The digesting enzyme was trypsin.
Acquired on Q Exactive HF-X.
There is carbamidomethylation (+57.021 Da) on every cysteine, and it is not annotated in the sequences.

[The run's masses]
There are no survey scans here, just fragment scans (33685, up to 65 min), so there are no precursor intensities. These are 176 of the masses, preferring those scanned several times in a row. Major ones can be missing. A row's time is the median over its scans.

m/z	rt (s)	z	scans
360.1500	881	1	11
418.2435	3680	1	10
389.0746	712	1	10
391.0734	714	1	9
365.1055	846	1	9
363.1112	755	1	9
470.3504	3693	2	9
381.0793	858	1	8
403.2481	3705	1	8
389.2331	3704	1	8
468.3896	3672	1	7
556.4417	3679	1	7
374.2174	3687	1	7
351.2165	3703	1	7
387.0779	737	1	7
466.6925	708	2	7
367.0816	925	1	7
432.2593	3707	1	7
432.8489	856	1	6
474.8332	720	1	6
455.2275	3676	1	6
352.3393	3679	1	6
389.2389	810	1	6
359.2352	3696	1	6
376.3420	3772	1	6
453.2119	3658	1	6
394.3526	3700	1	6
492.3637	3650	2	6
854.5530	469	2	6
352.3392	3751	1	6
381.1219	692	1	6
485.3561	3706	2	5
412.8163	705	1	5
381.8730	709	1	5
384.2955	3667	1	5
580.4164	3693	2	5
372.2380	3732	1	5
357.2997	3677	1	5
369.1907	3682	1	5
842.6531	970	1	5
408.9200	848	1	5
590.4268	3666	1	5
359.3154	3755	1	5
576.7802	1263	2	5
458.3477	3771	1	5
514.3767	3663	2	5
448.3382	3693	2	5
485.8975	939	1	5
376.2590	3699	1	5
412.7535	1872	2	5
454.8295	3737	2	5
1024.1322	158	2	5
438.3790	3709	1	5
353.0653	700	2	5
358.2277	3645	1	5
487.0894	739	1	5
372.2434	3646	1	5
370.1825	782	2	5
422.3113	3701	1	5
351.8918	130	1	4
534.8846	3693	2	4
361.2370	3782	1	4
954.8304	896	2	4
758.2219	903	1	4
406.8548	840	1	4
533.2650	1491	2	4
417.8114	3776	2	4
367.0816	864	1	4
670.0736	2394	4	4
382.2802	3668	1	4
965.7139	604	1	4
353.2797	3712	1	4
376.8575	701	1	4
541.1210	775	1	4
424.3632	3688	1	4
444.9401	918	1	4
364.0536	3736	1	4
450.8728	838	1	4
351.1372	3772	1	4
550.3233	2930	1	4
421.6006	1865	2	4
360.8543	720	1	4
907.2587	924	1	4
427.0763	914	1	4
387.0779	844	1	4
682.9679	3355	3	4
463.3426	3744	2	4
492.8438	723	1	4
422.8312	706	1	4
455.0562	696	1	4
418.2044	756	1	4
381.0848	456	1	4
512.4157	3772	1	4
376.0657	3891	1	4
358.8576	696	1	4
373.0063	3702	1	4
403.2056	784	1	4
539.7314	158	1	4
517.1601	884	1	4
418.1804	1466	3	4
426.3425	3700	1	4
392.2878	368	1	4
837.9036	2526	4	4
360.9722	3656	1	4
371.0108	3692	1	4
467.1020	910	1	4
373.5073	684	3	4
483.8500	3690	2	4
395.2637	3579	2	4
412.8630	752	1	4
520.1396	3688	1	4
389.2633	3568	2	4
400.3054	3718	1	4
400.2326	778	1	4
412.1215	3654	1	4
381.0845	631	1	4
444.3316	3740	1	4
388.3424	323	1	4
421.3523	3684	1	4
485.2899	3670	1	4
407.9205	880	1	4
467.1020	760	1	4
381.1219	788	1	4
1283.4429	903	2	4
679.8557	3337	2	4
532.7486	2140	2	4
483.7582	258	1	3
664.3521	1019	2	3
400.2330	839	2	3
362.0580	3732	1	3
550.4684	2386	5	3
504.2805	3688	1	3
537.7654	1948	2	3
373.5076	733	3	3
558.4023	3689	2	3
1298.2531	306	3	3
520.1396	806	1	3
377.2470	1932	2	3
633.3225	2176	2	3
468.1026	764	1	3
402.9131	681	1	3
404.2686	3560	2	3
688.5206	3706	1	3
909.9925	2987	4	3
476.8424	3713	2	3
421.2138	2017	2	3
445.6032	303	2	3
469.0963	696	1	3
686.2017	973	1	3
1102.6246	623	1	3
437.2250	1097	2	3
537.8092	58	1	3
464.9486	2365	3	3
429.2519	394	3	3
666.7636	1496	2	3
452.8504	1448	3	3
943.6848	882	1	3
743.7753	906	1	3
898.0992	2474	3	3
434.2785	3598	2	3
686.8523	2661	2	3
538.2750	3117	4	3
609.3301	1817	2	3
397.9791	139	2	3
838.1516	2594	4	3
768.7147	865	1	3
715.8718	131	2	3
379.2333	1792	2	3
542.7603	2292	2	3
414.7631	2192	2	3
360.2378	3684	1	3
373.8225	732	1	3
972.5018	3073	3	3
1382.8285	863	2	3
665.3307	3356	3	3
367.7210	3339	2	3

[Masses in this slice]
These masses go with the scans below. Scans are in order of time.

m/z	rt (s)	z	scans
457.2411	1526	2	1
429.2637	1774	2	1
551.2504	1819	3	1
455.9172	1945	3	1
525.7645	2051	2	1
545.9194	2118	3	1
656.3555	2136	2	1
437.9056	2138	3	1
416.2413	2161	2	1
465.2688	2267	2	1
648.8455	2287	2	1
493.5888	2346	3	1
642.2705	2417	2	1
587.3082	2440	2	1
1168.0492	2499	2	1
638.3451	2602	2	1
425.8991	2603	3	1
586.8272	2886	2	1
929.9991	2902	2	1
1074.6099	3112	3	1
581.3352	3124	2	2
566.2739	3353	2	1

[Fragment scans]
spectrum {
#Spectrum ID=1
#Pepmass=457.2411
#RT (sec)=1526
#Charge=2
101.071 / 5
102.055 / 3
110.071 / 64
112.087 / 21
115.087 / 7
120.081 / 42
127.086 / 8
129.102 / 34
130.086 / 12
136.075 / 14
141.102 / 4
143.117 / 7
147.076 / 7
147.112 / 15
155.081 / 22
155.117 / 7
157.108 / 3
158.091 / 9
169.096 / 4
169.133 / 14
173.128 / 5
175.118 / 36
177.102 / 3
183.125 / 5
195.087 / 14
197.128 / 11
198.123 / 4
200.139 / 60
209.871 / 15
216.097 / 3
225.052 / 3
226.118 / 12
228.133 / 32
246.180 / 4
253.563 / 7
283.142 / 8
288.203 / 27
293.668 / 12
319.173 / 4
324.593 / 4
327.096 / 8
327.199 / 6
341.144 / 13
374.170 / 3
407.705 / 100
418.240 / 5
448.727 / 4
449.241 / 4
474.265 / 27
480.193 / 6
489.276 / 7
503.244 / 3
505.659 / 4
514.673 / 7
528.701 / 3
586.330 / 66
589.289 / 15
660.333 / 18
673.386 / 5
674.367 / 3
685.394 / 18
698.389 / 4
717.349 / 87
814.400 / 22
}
Likeliest peptide: VPGADGELR
Confidence: high, 99%
Assigned peaks: 407.705 y8^2, 717.349 y7, 175.118 y1, 288.203 y2, 474.265 y4, 814.400 y8, 112.087 imm. R-NH3, 660.333 y6, 589.289 y5, 169.133 a2, 341.144 PGAD internal, 226.118 PGA internal, 197.128 b2, 158.091 y1-NH3, 448.727 prec-NH3^2, 102.055 imm. E, 157.108 y1-H2O

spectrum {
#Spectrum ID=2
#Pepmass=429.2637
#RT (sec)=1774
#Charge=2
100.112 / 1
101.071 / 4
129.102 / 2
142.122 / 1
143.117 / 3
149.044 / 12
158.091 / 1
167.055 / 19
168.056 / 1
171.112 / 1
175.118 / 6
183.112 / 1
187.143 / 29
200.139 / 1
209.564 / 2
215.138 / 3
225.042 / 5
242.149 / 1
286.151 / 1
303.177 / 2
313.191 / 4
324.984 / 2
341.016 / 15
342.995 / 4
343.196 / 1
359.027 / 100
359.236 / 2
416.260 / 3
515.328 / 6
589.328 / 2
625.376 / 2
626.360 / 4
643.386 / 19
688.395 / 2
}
Likeliest peptide: TIQVLQR
Confidence: high, 99%
Assigned peaks: 187.143 a2, 643.386 y5, 515.328 y4, 175.118 y1, 101.071 imm. Q, 626.360 y5-NH3, 416.260 y3, 215.138 b2, 303.177 y2, 286.151 y2-NH3, 343.196 b3, 158.091 y1-NH3

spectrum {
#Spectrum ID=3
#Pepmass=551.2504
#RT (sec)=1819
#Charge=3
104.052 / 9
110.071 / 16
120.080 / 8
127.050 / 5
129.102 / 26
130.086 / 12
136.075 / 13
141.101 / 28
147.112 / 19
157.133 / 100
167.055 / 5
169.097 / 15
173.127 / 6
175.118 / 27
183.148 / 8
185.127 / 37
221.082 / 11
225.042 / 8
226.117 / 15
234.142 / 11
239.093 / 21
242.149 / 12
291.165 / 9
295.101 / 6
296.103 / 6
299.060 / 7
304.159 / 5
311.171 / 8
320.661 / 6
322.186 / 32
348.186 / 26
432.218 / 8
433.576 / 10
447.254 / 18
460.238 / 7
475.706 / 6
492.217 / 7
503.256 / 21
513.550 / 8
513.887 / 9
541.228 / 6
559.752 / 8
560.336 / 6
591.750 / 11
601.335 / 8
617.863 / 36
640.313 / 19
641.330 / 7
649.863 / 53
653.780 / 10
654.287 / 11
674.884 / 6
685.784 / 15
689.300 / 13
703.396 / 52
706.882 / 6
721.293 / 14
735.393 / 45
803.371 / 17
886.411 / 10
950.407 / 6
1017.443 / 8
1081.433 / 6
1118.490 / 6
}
Likeliest peptide: IPAGMTMM(ox)YHAQER
Confidence: high, 98%
Assigned peaks: 175.118 y1, 503.256 y4, 640.313 y5, 803.371 y6, 110.071 imm. H, 685.784 y11^2, 226.117 PAG internal, 721.293 y12^2, 136.075 imm. Y, 689.300 y12-CH4SO^2, 591.750 y9^2, 654.287 y11-CH4SO^2+i, 886.411 y7-CH4SO, 653.780 y11-CH4SO^2, 513.887 y13^3+i, 104.052 imm. M, 432.218 y3, 1017.443 y8-CH4SO, 183.148 a2, 559.752 y9-CH4SO^2, 513.550 y13^3, 1081.433 y8, 320.661 y5^2, 541.228 y8^2, 950.407 y7, 475.706 y7^2, 1118.490 y9-CH4SO, 304.159 y2

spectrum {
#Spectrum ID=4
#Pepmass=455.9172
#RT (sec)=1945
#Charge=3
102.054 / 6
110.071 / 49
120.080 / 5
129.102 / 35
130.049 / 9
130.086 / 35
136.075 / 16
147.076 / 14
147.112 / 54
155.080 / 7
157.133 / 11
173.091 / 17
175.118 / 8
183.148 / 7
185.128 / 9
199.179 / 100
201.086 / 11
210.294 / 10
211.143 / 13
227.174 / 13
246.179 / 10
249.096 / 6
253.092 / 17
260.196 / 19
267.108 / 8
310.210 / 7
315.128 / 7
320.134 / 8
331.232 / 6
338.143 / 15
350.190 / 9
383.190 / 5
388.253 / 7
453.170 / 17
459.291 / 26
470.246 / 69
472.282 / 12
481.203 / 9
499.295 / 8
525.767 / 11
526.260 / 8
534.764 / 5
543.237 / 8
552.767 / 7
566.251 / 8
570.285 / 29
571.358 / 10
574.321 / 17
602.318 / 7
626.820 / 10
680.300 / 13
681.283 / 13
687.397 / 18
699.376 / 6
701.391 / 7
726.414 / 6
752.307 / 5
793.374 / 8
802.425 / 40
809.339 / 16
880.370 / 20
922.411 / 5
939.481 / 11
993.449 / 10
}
Likeliest peptide: LIAEHDLDAGAIK
Confidence: high, 99%
Assigned peaks: 199.179 a2, 470.246 y9^2, 147.112 y1, 110.071 imm. H, 802.425 y8, 129.102 y1-H2O, 130.086 y1-NH3, 570.285 y11^2, 459.291 y5, 260.196 y2, 687.397 y7, 173.091 AE-CO internal, 574.321 y6, 253.092 HD internal, 453.170 AEHD internal, 338.143 AEH internal, 227.174 b2, 525.767 y10-H2O^2, 939.481 y9, 201.086 AE internal, 157.133 IA-CO internal, 626.820 y12^2, 481.203 HDLD internal, 185.128 IA internal, 267.108 EH internal, 320.134 AEH-H2O internal, 388.253 y4, 315.128 DAGA internal, 102.054 imm. E, 249.096 EH-H2O internal, 331.232 y3, 534.764 y10^2

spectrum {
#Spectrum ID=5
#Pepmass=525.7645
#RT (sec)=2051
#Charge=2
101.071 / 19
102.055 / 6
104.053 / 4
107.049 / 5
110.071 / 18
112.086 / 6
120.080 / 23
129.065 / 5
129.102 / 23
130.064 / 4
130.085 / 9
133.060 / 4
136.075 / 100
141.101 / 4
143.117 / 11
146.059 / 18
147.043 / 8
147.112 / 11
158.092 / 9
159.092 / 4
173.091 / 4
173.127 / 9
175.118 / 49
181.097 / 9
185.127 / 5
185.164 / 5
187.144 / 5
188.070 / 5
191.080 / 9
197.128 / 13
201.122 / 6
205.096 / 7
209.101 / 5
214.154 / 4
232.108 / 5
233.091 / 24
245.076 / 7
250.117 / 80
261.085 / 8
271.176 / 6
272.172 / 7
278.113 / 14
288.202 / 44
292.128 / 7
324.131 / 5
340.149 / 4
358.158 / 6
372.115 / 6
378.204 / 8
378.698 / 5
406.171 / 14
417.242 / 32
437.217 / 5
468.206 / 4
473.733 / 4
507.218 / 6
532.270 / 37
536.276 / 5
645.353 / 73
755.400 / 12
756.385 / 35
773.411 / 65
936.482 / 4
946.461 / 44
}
Likeliest peptide: NYQLDEIR
Confidence: high, 99%
Assigned peaks: 136.075 imm. Y, 250.117 a2, 645.353 y5, 773.411 y6, 175.118 y1, 288.202 y2, 532.270 y4, 756.385 y6-NH3, 417.242 y3, 101.071 imm. Q, 406.171 b3, 278.113 b2, 755.400 y6-H2O, 158.092 y1-NH3, 261.085 b2-NH3, 378.204 y6-H2O^2, 292.128 YQ internal, 245.076 DE internal, 358.158 LDE internal, 271.176 y2-NH3, 112.086 imm. R-NH3, 102.055 imm. E, 378.698 y6-NH3^2, 340.149 LDE-H2O internal, 936.482 y7

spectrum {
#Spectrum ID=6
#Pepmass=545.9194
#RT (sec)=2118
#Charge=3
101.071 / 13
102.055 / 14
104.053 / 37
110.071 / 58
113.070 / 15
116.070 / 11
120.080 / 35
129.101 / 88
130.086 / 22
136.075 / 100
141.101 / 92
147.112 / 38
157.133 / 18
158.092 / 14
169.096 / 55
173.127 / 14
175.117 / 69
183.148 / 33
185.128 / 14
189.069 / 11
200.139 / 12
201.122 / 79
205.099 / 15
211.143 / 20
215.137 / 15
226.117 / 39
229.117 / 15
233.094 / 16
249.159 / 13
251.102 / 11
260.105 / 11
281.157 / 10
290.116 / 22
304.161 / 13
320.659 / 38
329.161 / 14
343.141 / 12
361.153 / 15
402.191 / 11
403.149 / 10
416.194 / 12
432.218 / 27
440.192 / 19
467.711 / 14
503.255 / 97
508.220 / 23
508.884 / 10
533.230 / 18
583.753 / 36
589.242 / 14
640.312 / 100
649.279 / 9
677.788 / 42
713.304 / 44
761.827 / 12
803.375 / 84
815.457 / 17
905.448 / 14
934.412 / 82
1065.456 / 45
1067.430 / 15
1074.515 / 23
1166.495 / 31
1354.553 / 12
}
Against scan 3, the neutral mass is about 15.99 Da lighter. Recurring here: that scan's y1, y2, y3, y4, y5, y5^2 and y6. Shifted by that mass, divided by the ion's charge: scan 3's y7 to 934.412, y7^2 to 467.711, y8 to 1065.456, y8^2 to 533.230, y9^2 to 583.753.
Likeliest peptide: IPAGMTMMYHAQER
Confidence: high, 99%
Assigned peaks: 136.075 imm. Y, 640.312 y5, 503.255 y4, 141.101 PA-CO internal, 803.375 y6, 934.412 y7, 175.117 y1, 110.071 imm. H, 169.096 PA internal, 1065.456 y8, 713.304 y12^2, 677.788 y11^2, 226.117 PAG internal, 320.659 y5^2, 104.053 imm. M, 583.753 y9^2, 183.148 a2, 1166.495 y9, 432.218 y3, 508.220 y13^3, 290.116 GMT internal, 211.143 b2, 533.230 y8^2, 233.094 MT internal, 205.099 MT-CO internal, 361.153 AGMT internal, 589.242 PAGMTM internal, 467.711 y7^2, 102.055 imm. E, 158.092 y1-NH3, 101.071 imm. Q, 304.161 y2, 761.827 y13^2, 1354.553 y11, 189.069 GM internal, 260.105 AGM internal, 402.191 y6^2, 649.279 y10^2

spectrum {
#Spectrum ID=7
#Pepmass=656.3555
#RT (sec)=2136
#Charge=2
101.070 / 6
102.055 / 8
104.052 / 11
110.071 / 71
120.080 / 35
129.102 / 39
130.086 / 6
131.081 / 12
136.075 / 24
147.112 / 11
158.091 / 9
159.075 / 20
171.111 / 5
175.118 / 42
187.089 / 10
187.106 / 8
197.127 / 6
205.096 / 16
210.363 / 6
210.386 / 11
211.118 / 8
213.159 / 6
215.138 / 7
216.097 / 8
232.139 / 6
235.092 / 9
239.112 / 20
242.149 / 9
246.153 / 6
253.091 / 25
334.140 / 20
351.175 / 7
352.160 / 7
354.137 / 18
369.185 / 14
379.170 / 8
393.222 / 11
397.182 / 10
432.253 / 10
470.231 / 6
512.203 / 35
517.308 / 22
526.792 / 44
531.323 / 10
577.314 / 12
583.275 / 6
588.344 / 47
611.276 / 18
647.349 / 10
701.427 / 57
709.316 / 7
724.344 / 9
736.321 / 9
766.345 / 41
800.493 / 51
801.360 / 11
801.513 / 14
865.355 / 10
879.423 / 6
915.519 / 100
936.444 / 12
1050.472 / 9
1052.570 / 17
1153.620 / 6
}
Likeliest peptide: SATHDVLAGLTAR
Confidence: high, 99%
Assigned peaks: 915.519 y9, 110.071 imm. H, 701.427 y7, 800.493 y8, 588.344 y6, 526.792 y10^2, 175.118 y1, 512.203 b5, 253.091 HD internal, 517.308 y5, 159.075 b2, 239.112 TH internal, 611.276 b6, 354.137 THD internal, 1052.570 y10, 369.185 a4, 577.314 y11^2, 131.081 a2, 397.182 b4, 647.349 prec-H2O^2, 724.344 b7, 158.091 y1-NH3, 242.149 LAG internal, 379.170 b4-H2O, 211.118 TH-CO internal, 352.160 HDV internal, 215.138 LT internal, 197.127 LT-H2O internal, 583.275 a6, 1153.620 y11, 246.153 y2, 213.159 VL internal, 171.111 GL internal

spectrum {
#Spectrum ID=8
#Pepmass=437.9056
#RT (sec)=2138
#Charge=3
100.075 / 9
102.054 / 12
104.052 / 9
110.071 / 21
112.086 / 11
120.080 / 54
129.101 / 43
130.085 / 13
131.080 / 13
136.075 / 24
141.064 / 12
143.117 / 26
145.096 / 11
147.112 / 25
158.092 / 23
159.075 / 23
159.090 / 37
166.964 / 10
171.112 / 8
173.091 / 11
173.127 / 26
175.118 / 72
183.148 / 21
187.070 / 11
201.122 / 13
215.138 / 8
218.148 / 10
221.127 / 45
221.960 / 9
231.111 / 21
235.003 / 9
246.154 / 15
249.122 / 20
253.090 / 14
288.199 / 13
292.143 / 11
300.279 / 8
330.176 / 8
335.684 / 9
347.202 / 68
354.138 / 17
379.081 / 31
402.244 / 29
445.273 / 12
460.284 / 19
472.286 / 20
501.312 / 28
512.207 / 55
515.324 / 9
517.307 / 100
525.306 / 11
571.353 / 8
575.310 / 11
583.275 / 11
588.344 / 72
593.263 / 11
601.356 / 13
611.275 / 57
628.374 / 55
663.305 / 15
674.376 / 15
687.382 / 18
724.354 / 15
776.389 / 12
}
The same neutral mass as scan 7, in a different charge state and at about the same time. Shared peaks include that scan's b2, b5, b6, b7, y1, y2, y5 and y6.
Likeliest peptide: SATHDVLAGLTAR
Confidence: high, 99%
Assigned peaks: 517.307 y5, 175.118 y1, 588.344 y6, 347.202 y3, 611.275 b6, 512.207 b5, 143.117 GL-CO internal, 159.075 b2, 158.092 y1-NH3, 110.071 imm. H, 460.284 y4, 354.138 THD internal, 246.154 y2, 724.354 b7, 253.090 HD internal, 131.080 a2, 141.064 b2-H2O, 593.263 b6-H2O, 145.096 AT-CO internal, 173.091 AT internal, 583.275 a6, 112.086 imm. R-NH3, 215.138 LT internal, 171.112 GL internal, 330.176 y3-NH3

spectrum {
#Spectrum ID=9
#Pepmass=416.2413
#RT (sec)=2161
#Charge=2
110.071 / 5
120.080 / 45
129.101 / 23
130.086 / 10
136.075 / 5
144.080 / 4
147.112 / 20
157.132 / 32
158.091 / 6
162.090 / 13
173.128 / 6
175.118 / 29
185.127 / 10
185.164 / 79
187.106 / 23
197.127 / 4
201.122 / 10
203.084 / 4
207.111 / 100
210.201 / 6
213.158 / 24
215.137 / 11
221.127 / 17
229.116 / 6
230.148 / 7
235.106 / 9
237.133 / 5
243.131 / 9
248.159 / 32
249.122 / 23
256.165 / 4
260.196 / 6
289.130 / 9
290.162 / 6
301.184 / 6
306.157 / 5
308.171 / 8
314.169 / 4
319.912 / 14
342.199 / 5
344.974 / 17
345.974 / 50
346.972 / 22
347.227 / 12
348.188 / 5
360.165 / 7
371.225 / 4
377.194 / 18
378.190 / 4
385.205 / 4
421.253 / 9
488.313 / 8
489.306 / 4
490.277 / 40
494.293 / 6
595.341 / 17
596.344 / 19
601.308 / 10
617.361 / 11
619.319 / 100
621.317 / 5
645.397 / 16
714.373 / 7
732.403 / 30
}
Likeliest peptide: VLEIAMR
Confidence: high, 99%
Assigned peaks: 619.319 y5, 185.164 a2, 490.277 y4, 732.403 y6, 175.118 y1, 213.158 b2, 377.194 y3, 601.308 y5-H2O, 289.130 y2-NH3, 360.165 y3-NH3, 158.091 y1-NH3, 342.199 b3, 306.157 y2, 314.169 EIA internal
Another precursor seems to contribute: HVAILGDLQGPK [z=3] - 147.112 y1, 237.133 b2, 301.184 y3, 308.171 b3, 421.253 b4, 714.373 y7

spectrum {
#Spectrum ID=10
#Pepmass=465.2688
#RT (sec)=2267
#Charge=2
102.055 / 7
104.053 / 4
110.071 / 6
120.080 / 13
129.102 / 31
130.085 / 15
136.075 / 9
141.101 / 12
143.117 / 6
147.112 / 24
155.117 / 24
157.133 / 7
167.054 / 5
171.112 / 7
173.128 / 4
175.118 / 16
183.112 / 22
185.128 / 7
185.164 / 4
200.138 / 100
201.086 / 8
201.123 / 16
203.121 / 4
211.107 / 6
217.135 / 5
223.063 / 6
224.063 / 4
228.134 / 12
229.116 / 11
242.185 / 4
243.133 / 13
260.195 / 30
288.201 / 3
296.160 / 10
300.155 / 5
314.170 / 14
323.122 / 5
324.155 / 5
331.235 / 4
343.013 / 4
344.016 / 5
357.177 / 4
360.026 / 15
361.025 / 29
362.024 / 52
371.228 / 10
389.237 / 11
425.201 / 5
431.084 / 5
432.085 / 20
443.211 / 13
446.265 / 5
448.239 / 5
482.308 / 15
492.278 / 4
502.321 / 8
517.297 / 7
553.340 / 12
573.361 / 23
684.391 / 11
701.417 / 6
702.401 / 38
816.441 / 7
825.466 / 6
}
Likeliest peptide: LDALADAIK
Confidence: high, 99%
Assigned peaks: 129.102 y1-H2O, 260.195 y2, 147.112 y1, 201.123 a2, 130.085 y1-NH3, 229.116 b2, 684.391 y7-NH3, 816.441 y8, 517.297 y5, 211.107 b2-H2O, 701.417 y7, 446.265 y4, 300.155 b3, 331.235 y3, 242.185 y2-H2O
Another precursor seems to contribute: NIEALELK [z=2] - 228.134 b2, 357.177 b3, 389.237 y3, 502.321 y4, 573.361 y5, 702.401 y6

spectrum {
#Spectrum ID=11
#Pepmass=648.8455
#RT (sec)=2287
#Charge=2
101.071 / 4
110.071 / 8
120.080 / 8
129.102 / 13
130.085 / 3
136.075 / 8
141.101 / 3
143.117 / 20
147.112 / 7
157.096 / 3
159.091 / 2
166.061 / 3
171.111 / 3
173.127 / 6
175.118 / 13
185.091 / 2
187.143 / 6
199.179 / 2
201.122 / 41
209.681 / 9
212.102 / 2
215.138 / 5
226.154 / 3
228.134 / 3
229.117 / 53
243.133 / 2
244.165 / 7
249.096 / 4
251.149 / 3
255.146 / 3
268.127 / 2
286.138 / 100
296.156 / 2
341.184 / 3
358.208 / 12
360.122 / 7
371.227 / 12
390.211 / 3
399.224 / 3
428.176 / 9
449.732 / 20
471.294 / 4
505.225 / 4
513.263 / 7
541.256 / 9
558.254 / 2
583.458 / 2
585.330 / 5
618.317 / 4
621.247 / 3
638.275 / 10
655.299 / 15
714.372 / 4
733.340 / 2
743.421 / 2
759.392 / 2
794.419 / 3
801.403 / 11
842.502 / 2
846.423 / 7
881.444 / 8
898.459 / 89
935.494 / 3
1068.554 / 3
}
Likeliest peptide: DLGIPSENINPK
Confidence: high, 99%
Assigned peaks: 286.138 b3, 898.459 y8, 229.117 b2, 201.122 a2, 449.732 y8^2, 143.117 LG-CO internal, 655.299 PSENIN internal, 129.102 y1-H2O, 371.227 a4, 358.208 y3, 801.403 y7, 541.256 PSENI internal, 428.176 PSEN internal, 881.444 y8-NH3, 147.112 y1, 244.165 y2, 585.330 y5, 714.372 y6, 471.294 y4, 341.184 y3-NH3, 1068.554 y10, 157.096 PS-CO internal, 399.224 b4, 226.154 y2-H2O, 130.085 y1-NH3, 228.134 NI internal, 171.111 LG internal, 185.091 PS internal, 212.102 NP internal, 268.127 b3-H2O

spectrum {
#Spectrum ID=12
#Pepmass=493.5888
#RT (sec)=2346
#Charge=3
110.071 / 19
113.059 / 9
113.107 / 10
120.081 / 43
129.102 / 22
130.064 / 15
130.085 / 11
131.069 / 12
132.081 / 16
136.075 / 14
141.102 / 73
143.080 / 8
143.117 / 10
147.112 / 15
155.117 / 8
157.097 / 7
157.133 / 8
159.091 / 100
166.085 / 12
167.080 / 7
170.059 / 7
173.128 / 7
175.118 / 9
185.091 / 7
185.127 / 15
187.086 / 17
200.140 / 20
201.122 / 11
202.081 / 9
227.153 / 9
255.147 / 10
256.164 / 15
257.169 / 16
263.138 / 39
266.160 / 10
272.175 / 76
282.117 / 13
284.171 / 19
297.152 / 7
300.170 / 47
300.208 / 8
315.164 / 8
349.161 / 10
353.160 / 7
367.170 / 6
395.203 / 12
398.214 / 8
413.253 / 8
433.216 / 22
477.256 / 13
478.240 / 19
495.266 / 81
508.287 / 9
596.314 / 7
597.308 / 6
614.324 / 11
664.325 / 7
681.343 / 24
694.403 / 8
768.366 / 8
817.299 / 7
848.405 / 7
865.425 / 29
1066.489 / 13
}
Likeliest peptide: IWISNPSWPNHK
Confidence: high, 99%
Assigned peaks: 159.091 imm. W, 495.266 y4, 272.175 a2, 300.170 b2, 865.425 y7, 681.343 y5, 433.216 y7^2, 129.102 y1-H2O, 284.171 y2, 478.240 y4-NH3, 110.071 imm. H, 147.112 y1, 1066.489 y9, 477.256 y4-H2O, 201.122 IS internal, 130.085 y1-NH3, 614.324 b5, 349.161 PNH internal, 266.160 y2-H2O, 202.081 SN internal, 398.214 y3, 315.164 ISN internal, 413.253 b3, 768.366 y6, 167.080 PS-H2O internal, 596.314 b5-H2O, 185.091 PS internal, 664.325 y5-NH3, 173.128 IS-CO internal, 848.405 y7-NH3, 157.097 PS-CO internal, 297.152 ISN-H2O internal, 597.308 b5-NH3

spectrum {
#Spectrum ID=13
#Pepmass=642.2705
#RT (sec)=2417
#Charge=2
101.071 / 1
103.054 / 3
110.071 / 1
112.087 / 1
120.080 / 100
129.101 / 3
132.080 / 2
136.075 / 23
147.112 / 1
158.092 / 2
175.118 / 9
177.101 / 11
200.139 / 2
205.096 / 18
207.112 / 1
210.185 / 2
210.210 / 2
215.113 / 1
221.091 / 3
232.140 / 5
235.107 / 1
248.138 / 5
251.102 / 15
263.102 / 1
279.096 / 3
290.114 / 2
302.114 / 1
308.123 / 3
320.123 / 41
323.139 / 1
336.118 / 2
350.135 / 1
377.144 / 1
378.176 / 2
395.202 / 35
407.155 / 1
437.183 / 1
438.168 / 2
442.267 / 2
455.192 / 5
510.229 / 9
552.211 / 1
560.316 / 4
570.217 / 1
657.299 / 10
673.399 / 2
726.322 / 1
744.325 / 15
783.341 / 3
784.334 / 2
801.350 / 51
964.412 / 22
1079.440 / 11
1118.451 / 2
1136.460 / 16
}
Likeliest peptide: FGDYGSFDYGR
Confidence: high, 99%
Assigned peaks: 120.080 imm. F, 801.350 y7, 320.123 b3, 395.202 y3, 136.075 imm. Y, 964.412 y8, 205.096 b2, 1136.460 y10, 251.102 DY-CO internal, 744.325 y6, 1079.440 y9, 177.101 a2, 657.299 y5, 510.229 y4, 175.118 y1, 455.192 YGSF internal, 232.140 y2, 279.096 DY internal, 783.341 y7-H2O, 308.123 YGS internal, 221.091 YG internal, 378.176 y3-NH3, 1118.451 y10-H2O, 336.118 GDY internal, 290.114 YGS-H2O internal, 158.092 y1-NH3, 350.135 SFD internal, 726.322 y6-H2O, 407.155 GSFD internal, 207.112 SF-CO internal, 112.087 imm. R-NH3, 215.113 y2-NH3, 235.107 SF internal, 263.102 FD internal, 302.114 b3-H2O

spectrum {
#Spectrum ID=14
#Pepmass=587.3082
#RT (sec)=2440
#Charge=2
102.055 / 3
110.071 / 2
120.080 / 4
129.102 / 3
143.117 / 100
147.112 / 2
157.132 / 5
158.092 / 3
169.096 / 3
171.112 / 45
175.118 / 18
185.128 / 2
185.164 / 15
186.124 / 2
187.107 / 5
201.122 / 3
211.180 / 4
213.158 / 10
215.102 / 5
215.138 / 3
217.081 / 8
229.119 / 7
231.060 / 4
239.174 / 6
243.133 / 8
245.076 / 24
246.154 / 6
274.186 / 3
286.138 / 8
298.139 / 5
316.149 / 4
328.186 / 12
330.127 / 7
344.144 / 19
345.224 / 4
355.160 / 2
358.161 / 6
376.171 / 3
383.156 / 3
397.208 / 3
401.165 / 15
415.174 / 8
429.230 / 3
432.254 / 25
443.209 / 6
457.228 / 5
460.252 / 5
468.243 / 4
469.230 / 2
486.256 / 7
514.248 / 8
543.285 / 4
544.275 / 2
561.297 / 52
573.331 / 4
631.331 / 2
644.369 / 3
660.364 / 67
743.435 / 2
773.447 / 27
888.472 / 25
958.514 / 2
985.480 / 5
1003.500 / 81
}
Likeliest peptide: AVDDLVESVAR
Confidence: high, 99%
Assigned peaks: 143.117 a2, 1003.500 y9, 660.364 y6, 561.297 y5, 171.112 b2, 773.447 y7, 432.254 y4, 888.472 y8, 344.144 DDL internal, 175.118 y1, 185.164 LV-CO internal, 401.165 b4, 328.186 DLV internal, 213.158 LV internal, 286.138 b3, 217.081 ES internal, 514.248 b5, 486.256 a5, 330.127 VDD internal, 229.119 DL internal, 443.209 VDDL internal, 246.154 y2, 457.228 DLVE internal, 215.102 VD internal, 298.139 VES-H2O internal, 187.107 SV internal, 316.149 VES internal, 345.224 y3, 543.285 y5-H2O, 231.060 DD internal, 201.122 DL-CO internal, 158.092 y1-NH3, 169.096 SV-H2O internal, 383.156 b4-H2O, 102.055 imm. E, 429.230 LVES internal, 544.275 y5-NH3

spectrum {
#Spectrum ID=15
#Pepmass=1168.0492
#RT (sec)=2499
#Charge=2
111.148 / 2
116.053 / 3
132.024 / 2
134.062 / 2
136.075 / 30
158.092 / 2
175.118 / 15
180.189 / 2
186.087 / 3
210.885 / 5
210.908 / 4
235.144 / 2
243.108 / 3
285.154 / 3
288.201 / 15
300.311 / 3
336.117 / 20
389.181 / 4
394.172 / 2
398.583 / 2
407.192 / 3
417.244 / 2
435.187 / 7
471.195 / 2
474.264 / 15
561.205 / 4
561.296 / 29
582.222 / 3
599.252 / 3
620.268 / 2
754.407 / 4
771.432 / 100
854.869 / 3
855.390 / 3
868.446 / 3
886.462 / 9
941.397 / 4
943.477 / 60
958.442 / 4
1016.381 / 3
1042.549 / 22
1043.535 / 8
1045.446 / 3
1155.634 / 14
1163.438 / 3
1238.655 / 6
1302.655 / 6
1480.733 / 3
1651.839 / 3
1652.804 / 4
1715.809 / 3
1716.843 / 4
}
Likeliest peptide: no confident match

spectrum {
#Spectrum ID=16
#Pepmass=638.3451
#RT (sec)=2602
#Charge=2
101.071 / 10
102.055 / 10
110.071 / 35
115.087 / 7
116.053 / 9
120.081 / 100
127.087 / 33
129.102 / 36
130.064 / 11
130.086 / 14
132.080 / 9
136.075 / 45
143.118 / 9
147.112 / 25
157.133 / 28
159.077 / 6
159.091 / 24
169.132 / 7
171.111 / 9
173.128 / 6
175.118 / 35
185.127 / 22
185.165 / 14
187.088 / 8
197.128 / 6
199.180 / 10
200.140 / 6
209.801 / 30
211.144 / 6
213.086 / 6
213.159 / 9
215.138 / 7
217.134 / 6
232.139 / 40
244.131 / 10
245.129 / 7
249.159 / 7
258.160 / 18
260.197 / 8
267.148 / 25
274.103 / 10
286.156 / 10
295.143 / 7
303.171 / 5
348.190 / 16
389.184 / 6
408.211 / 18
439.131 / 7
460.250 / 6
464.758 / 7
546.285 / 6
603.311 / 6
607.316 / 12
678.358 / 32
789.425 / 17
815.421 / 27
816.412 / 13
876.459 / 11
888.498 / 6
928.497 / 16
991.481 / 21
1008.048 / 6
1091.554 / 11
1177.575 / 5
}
Likeliest peptide: AIYLHAFLDGR
Confidence: high, 99%
Assigned peaks: 120.081 imm. F, 136.075 imm. Y, 232.139 y2, 175.118 y1, 110.071 imm. H, 678.358 y6, 157.133 a2, 815.421 y7, 185.127 b2, 408.211 y7^2, 928.497 y8, 348.190 b3, 607.316 y5, 1091.554 y9, 464.758 y8^2, 546.285 y9^2, 460.250 y4

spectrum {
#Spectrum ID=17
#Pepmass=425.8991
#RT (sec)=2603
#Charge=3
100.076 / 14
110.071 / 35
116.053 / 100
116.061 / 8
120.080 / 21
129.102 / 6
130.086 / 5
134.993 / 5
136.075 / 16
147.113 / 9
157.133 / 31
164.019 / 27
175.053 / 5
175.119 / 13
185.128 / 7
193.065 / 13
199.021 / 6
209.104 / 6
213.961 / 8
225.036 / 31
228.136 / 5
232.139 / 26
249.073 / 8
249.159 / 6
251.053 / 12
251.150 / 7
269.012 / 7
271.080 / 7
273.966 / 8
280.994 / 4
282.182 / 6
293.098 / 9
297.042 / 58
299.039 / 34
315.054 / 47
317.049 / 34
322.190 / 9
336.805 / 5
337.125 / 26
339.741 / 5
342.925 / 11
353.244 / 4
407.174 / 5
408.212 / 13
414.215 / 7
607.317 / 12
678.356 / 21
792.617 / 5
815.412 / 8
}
Same neutral mass as scan 16, at another charge and at about the same time. Recurring here: that scan's b2, y1, y2, y5, y6, y7 and y7^2.
Likeliest peptide: AIYLHAFLDGR
Confidence: high, 99%
Assigned peaks: 110.071 imm. H, 157.133 a2, 232.139 y2, 678.356 y6, 120.080 imm. F, 136.075 imm. Y, 175.119 y1, 408.212 y7^2, 607.317 y5, 815.412 y7, 414.215 YLH internal, 185.128 b2

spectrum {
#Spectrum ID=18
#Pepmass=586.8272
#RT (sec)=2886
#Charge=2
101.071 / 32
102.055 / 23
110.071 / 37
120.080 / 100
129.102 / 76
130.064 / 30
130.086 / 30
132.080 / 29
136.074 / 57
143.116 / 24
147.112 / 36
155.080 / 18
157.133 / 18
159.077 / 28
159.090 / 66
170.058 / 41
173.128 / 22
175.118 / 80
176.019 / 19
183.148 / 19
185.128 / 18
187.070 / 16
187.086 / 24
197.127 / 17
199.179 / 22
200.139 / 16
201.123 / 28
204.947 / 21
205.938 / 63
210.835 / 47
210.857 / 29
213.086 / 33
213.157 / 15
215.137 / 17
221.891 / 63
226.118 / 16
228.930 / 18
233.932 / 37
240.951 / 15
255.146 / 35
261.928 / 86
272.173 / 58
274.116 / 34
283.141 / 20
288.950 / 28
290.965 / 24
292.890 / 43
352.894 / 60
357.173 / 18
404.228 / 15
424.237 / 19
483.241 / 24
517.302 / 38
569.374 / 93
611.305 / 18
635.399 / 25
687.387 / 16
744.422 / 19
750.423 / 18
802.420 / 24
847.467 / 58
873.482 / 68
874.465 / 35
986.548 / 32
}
Likeliest peptide: WLENILTQR
Confidence: fairly high, 85%
Assigned peaks: 175.118 y1, 873.482 y7, 159.090 imm. W, 272.173 a2, 517.302 y4, 101.071 imm. Q, 986.548 y8, 102.055 imm. E, 744.422 y6, 404.228 y3

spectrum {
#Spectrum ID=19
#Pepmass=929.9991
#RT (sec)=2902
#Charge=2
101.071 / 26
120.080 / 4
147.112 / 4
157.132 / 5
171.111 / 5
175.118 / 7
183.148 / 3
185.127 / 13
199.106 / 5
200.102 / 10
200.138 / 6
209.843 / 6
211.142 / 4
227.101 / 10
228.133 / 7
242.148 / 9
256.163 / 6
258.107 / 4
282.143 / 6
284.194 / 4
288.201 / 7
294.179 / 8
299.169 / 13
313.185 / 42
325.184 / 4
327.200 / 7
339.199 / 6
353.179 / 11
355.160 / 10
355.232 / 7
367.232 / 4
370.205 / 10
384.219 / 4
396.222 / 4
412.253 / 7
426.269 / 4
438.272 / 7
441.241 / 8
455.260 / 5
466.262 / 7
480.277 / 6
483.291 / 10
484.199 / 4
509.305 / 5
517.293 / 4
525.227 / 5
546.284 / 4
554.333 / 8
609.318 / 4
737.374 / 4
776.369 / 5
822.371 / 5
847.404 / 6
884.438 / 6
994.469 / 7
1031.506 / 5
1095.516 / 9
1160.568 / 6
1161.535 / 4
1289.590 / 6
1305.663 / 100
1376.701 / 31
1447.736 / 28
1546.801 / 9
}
Likeliest peptide: LAQVAAPLTFATEEEIR
Confidence: high, 99%
Assigned peaks: 1305.663 y11, 313.185 b3, 1376.701 y12, 1447.736 y13, 101.071 imm. Q, 185.127 b2, 299.169 AQV internal, 483.291 b5, 200.102 AQ internal, 370.205 AQVA internal, 1546.801 y14, 1095.516 y9, 242.148 VAA internal, 554.333 b6, 288.201 y2, 175.118 y1, 466.262 b5-NH3, 412.253 b4, 228.133 QV internal, 994.469 y8, 847.404 y7, 339.199 VAAP internal, 200.138 QV-CO internal, 776.369 y6, 171.111 VA internal, 157.132 a2, 546.284 y4, 120.080 imm. F, 211.142 PL internal, 183.148 PL-CO internal

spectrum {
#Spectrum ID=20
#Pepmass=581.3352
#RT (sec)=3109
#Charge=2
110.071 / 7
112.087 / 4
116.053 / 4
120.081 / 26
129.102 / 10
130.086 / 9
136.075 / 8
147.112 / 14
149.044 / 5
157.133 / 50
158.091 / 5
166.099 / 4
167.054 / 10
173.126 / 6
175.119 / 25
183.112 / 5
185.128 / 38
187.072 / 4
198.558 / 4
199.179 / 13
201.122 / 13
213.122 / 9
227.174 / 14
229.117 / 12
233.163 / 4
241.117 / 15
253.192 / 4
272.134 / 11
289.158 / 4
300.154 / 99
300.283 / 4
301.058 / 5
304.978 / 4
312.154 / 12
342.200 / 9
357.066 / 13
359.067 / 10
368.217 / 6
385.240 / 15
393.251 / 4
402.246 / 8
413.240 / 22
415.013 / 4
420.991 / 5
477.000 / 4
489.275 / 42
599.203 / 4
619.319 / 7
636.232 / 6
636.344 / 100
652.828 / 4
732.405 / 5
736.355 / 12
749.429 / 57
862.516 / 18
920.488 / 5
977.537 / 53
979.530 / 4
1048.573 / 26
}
Likeliest peptide: IADLLFSLNR
Confidence: high, 99%
Assigned peaks: 636.344 y5, 300.154 b3, 749.429 y6, 977.537 y8, 157.133 a2, 489.275 y4, 185.128 b2, 120.081 imm. F, 1048.573 y9, 175.119 y1, 413.240 b4, 862.516 y7, 385.240 a4, 227.174 LL internal, 199.179 LL-CO internal, 201.122 SL internal, 229.117 DL internal, 272.134 y2-NH3, 342.200 DLL internal, 402.246 y3, 619.319 y5-NH3, 173.126 SL-CO internal, 158.091 y1-NH3, 183.112 SL-H2O internal, 732.405 y6-NH3, 187.072 AD internal, 289.158 y2, 112.087 imm. R-NH3

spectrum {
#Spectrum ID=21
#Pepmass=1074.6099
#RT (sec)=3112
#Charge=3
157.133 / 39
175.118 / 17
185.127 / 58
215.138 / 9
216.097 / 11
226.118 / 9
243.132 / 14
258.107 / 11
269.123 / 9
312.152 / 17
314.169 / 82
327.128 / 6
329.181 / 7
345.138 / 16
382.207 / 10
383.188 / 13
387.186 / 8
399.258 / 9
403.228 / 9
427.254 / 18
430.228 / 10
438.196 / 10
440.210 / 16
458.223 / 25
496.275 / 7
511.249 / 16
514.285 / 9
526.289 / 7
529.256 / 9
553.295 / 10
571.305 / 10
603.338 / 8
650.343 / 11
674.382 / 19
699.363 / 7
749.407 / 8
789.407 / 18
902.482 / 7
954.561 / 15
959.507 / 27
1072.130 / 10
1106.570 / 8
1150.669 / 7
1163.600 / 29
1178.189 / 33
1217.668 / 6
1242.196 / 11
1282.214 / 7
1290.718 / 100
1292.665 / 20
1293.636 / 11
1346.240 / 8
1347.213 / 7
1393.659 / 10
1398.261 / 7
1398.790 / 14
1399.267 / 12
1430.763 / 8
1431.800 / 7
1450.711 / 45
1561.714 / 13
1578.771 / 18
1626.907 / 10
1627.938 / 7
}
Likeliest peptide: AIEISQPGAPDVLVVTERPVPVPQAGELLVK
Confidence: fairly high, 90%
Assigned peaks: 1290.718 y25^2, 314.169 b3, 185.127 b2, 157.133 a2, 1178.189 y22^2, 458.223 EISQ internal, 427.254 b4, 312.152 PDV internal, 954.561 y9, 383.188 APDV internal, 1242.196 y24^2, 258.107 AGE internal, 438.196 PGAPD internal, 1072.130 y20^2, 226.118 PGA internal, 514.285 b5, 399.258 a4, 1346.240 y26-NH3^2, 1398.261 y27^2, 1150.669 y11, 1282.214 y25-NH3^2, 496.275 b5-H2O, 329.181 ISQ internal

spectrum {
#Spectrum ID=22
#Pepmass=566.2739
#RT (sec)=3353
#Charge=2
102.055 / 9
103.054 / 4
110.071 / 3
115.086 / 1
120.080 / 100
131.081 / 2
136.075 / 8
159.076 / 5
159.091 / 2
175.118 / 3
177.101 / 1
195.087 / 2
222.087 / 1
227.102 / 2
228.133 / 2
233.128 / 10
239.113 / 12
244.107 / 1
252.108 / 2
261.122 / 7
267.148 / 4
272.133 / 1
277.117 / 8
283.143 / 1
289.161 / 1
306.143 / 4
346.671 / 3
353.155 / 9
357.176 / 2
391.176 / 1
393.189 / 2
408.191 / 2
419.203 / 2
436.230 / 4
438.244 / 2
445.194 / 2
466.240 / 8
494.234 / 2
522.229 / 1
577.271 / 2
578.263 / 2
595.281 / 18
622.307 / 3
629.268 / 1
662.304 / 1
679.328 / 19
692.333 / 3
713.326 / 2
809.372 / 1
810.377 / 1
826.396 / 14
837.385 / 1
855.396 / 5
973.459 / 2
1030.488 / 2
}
Likeliest peptide: TGFFGWFNR
Confidence: high, 99%
Assigned peaks: 120.080 imm. F, 679.328 y5, 826.396 y6, 159.076 b2, 306.143 b3, 436.230 y3, 622.307 y4, 175.118 y1, 131.081 a2, 973.459 y7, 159.091 imm. W, 419.203 y3-NH3, 1030.488 y8, 272.133 y2-NH3, 244.107 GW internal, 391.176 FGW internal, 662.304 y5-NH3, 289.161 y2, 809.372 y6-NH3

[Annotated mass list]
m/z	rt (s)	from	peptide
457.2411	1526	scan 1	VPGADGELR
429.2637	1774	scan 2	TIQVLQR
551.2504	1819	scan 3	IPAGMTMM(ox)YHAQER
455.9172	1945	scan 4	LIAEHDLDAGAIK
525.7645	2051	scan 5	NYQLDEIR
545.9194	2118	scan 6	IPAGMTMMYHAQER
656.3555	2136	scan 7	SATHDVLAGLTAR
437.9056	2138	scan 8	SATHDVLAGLTAR
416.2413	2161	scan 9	VLEIAMR
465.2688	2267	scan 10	LDALADAIK
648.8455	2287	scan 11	DLGIPSENINPK
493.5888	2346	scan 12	IWISNPSWPNHK
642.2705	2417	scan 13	FGDYGSFDYGR
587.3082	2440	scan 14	AVDDLVESVAR
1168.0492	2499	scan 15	unassigned
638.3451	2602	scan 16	AIYLHAFLDGR
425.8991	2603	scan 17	AIYLHAFLDGR
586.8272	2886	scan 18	WLENILTQR
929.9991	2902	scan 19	LAQVAAPLTFATEEEIR
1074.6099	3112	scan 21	AIEISQPGAPDVLVVTERPVPVPQAGELLVK
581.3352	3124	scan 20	IADLLFSLNR
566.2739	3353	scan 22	TGFFGWFNR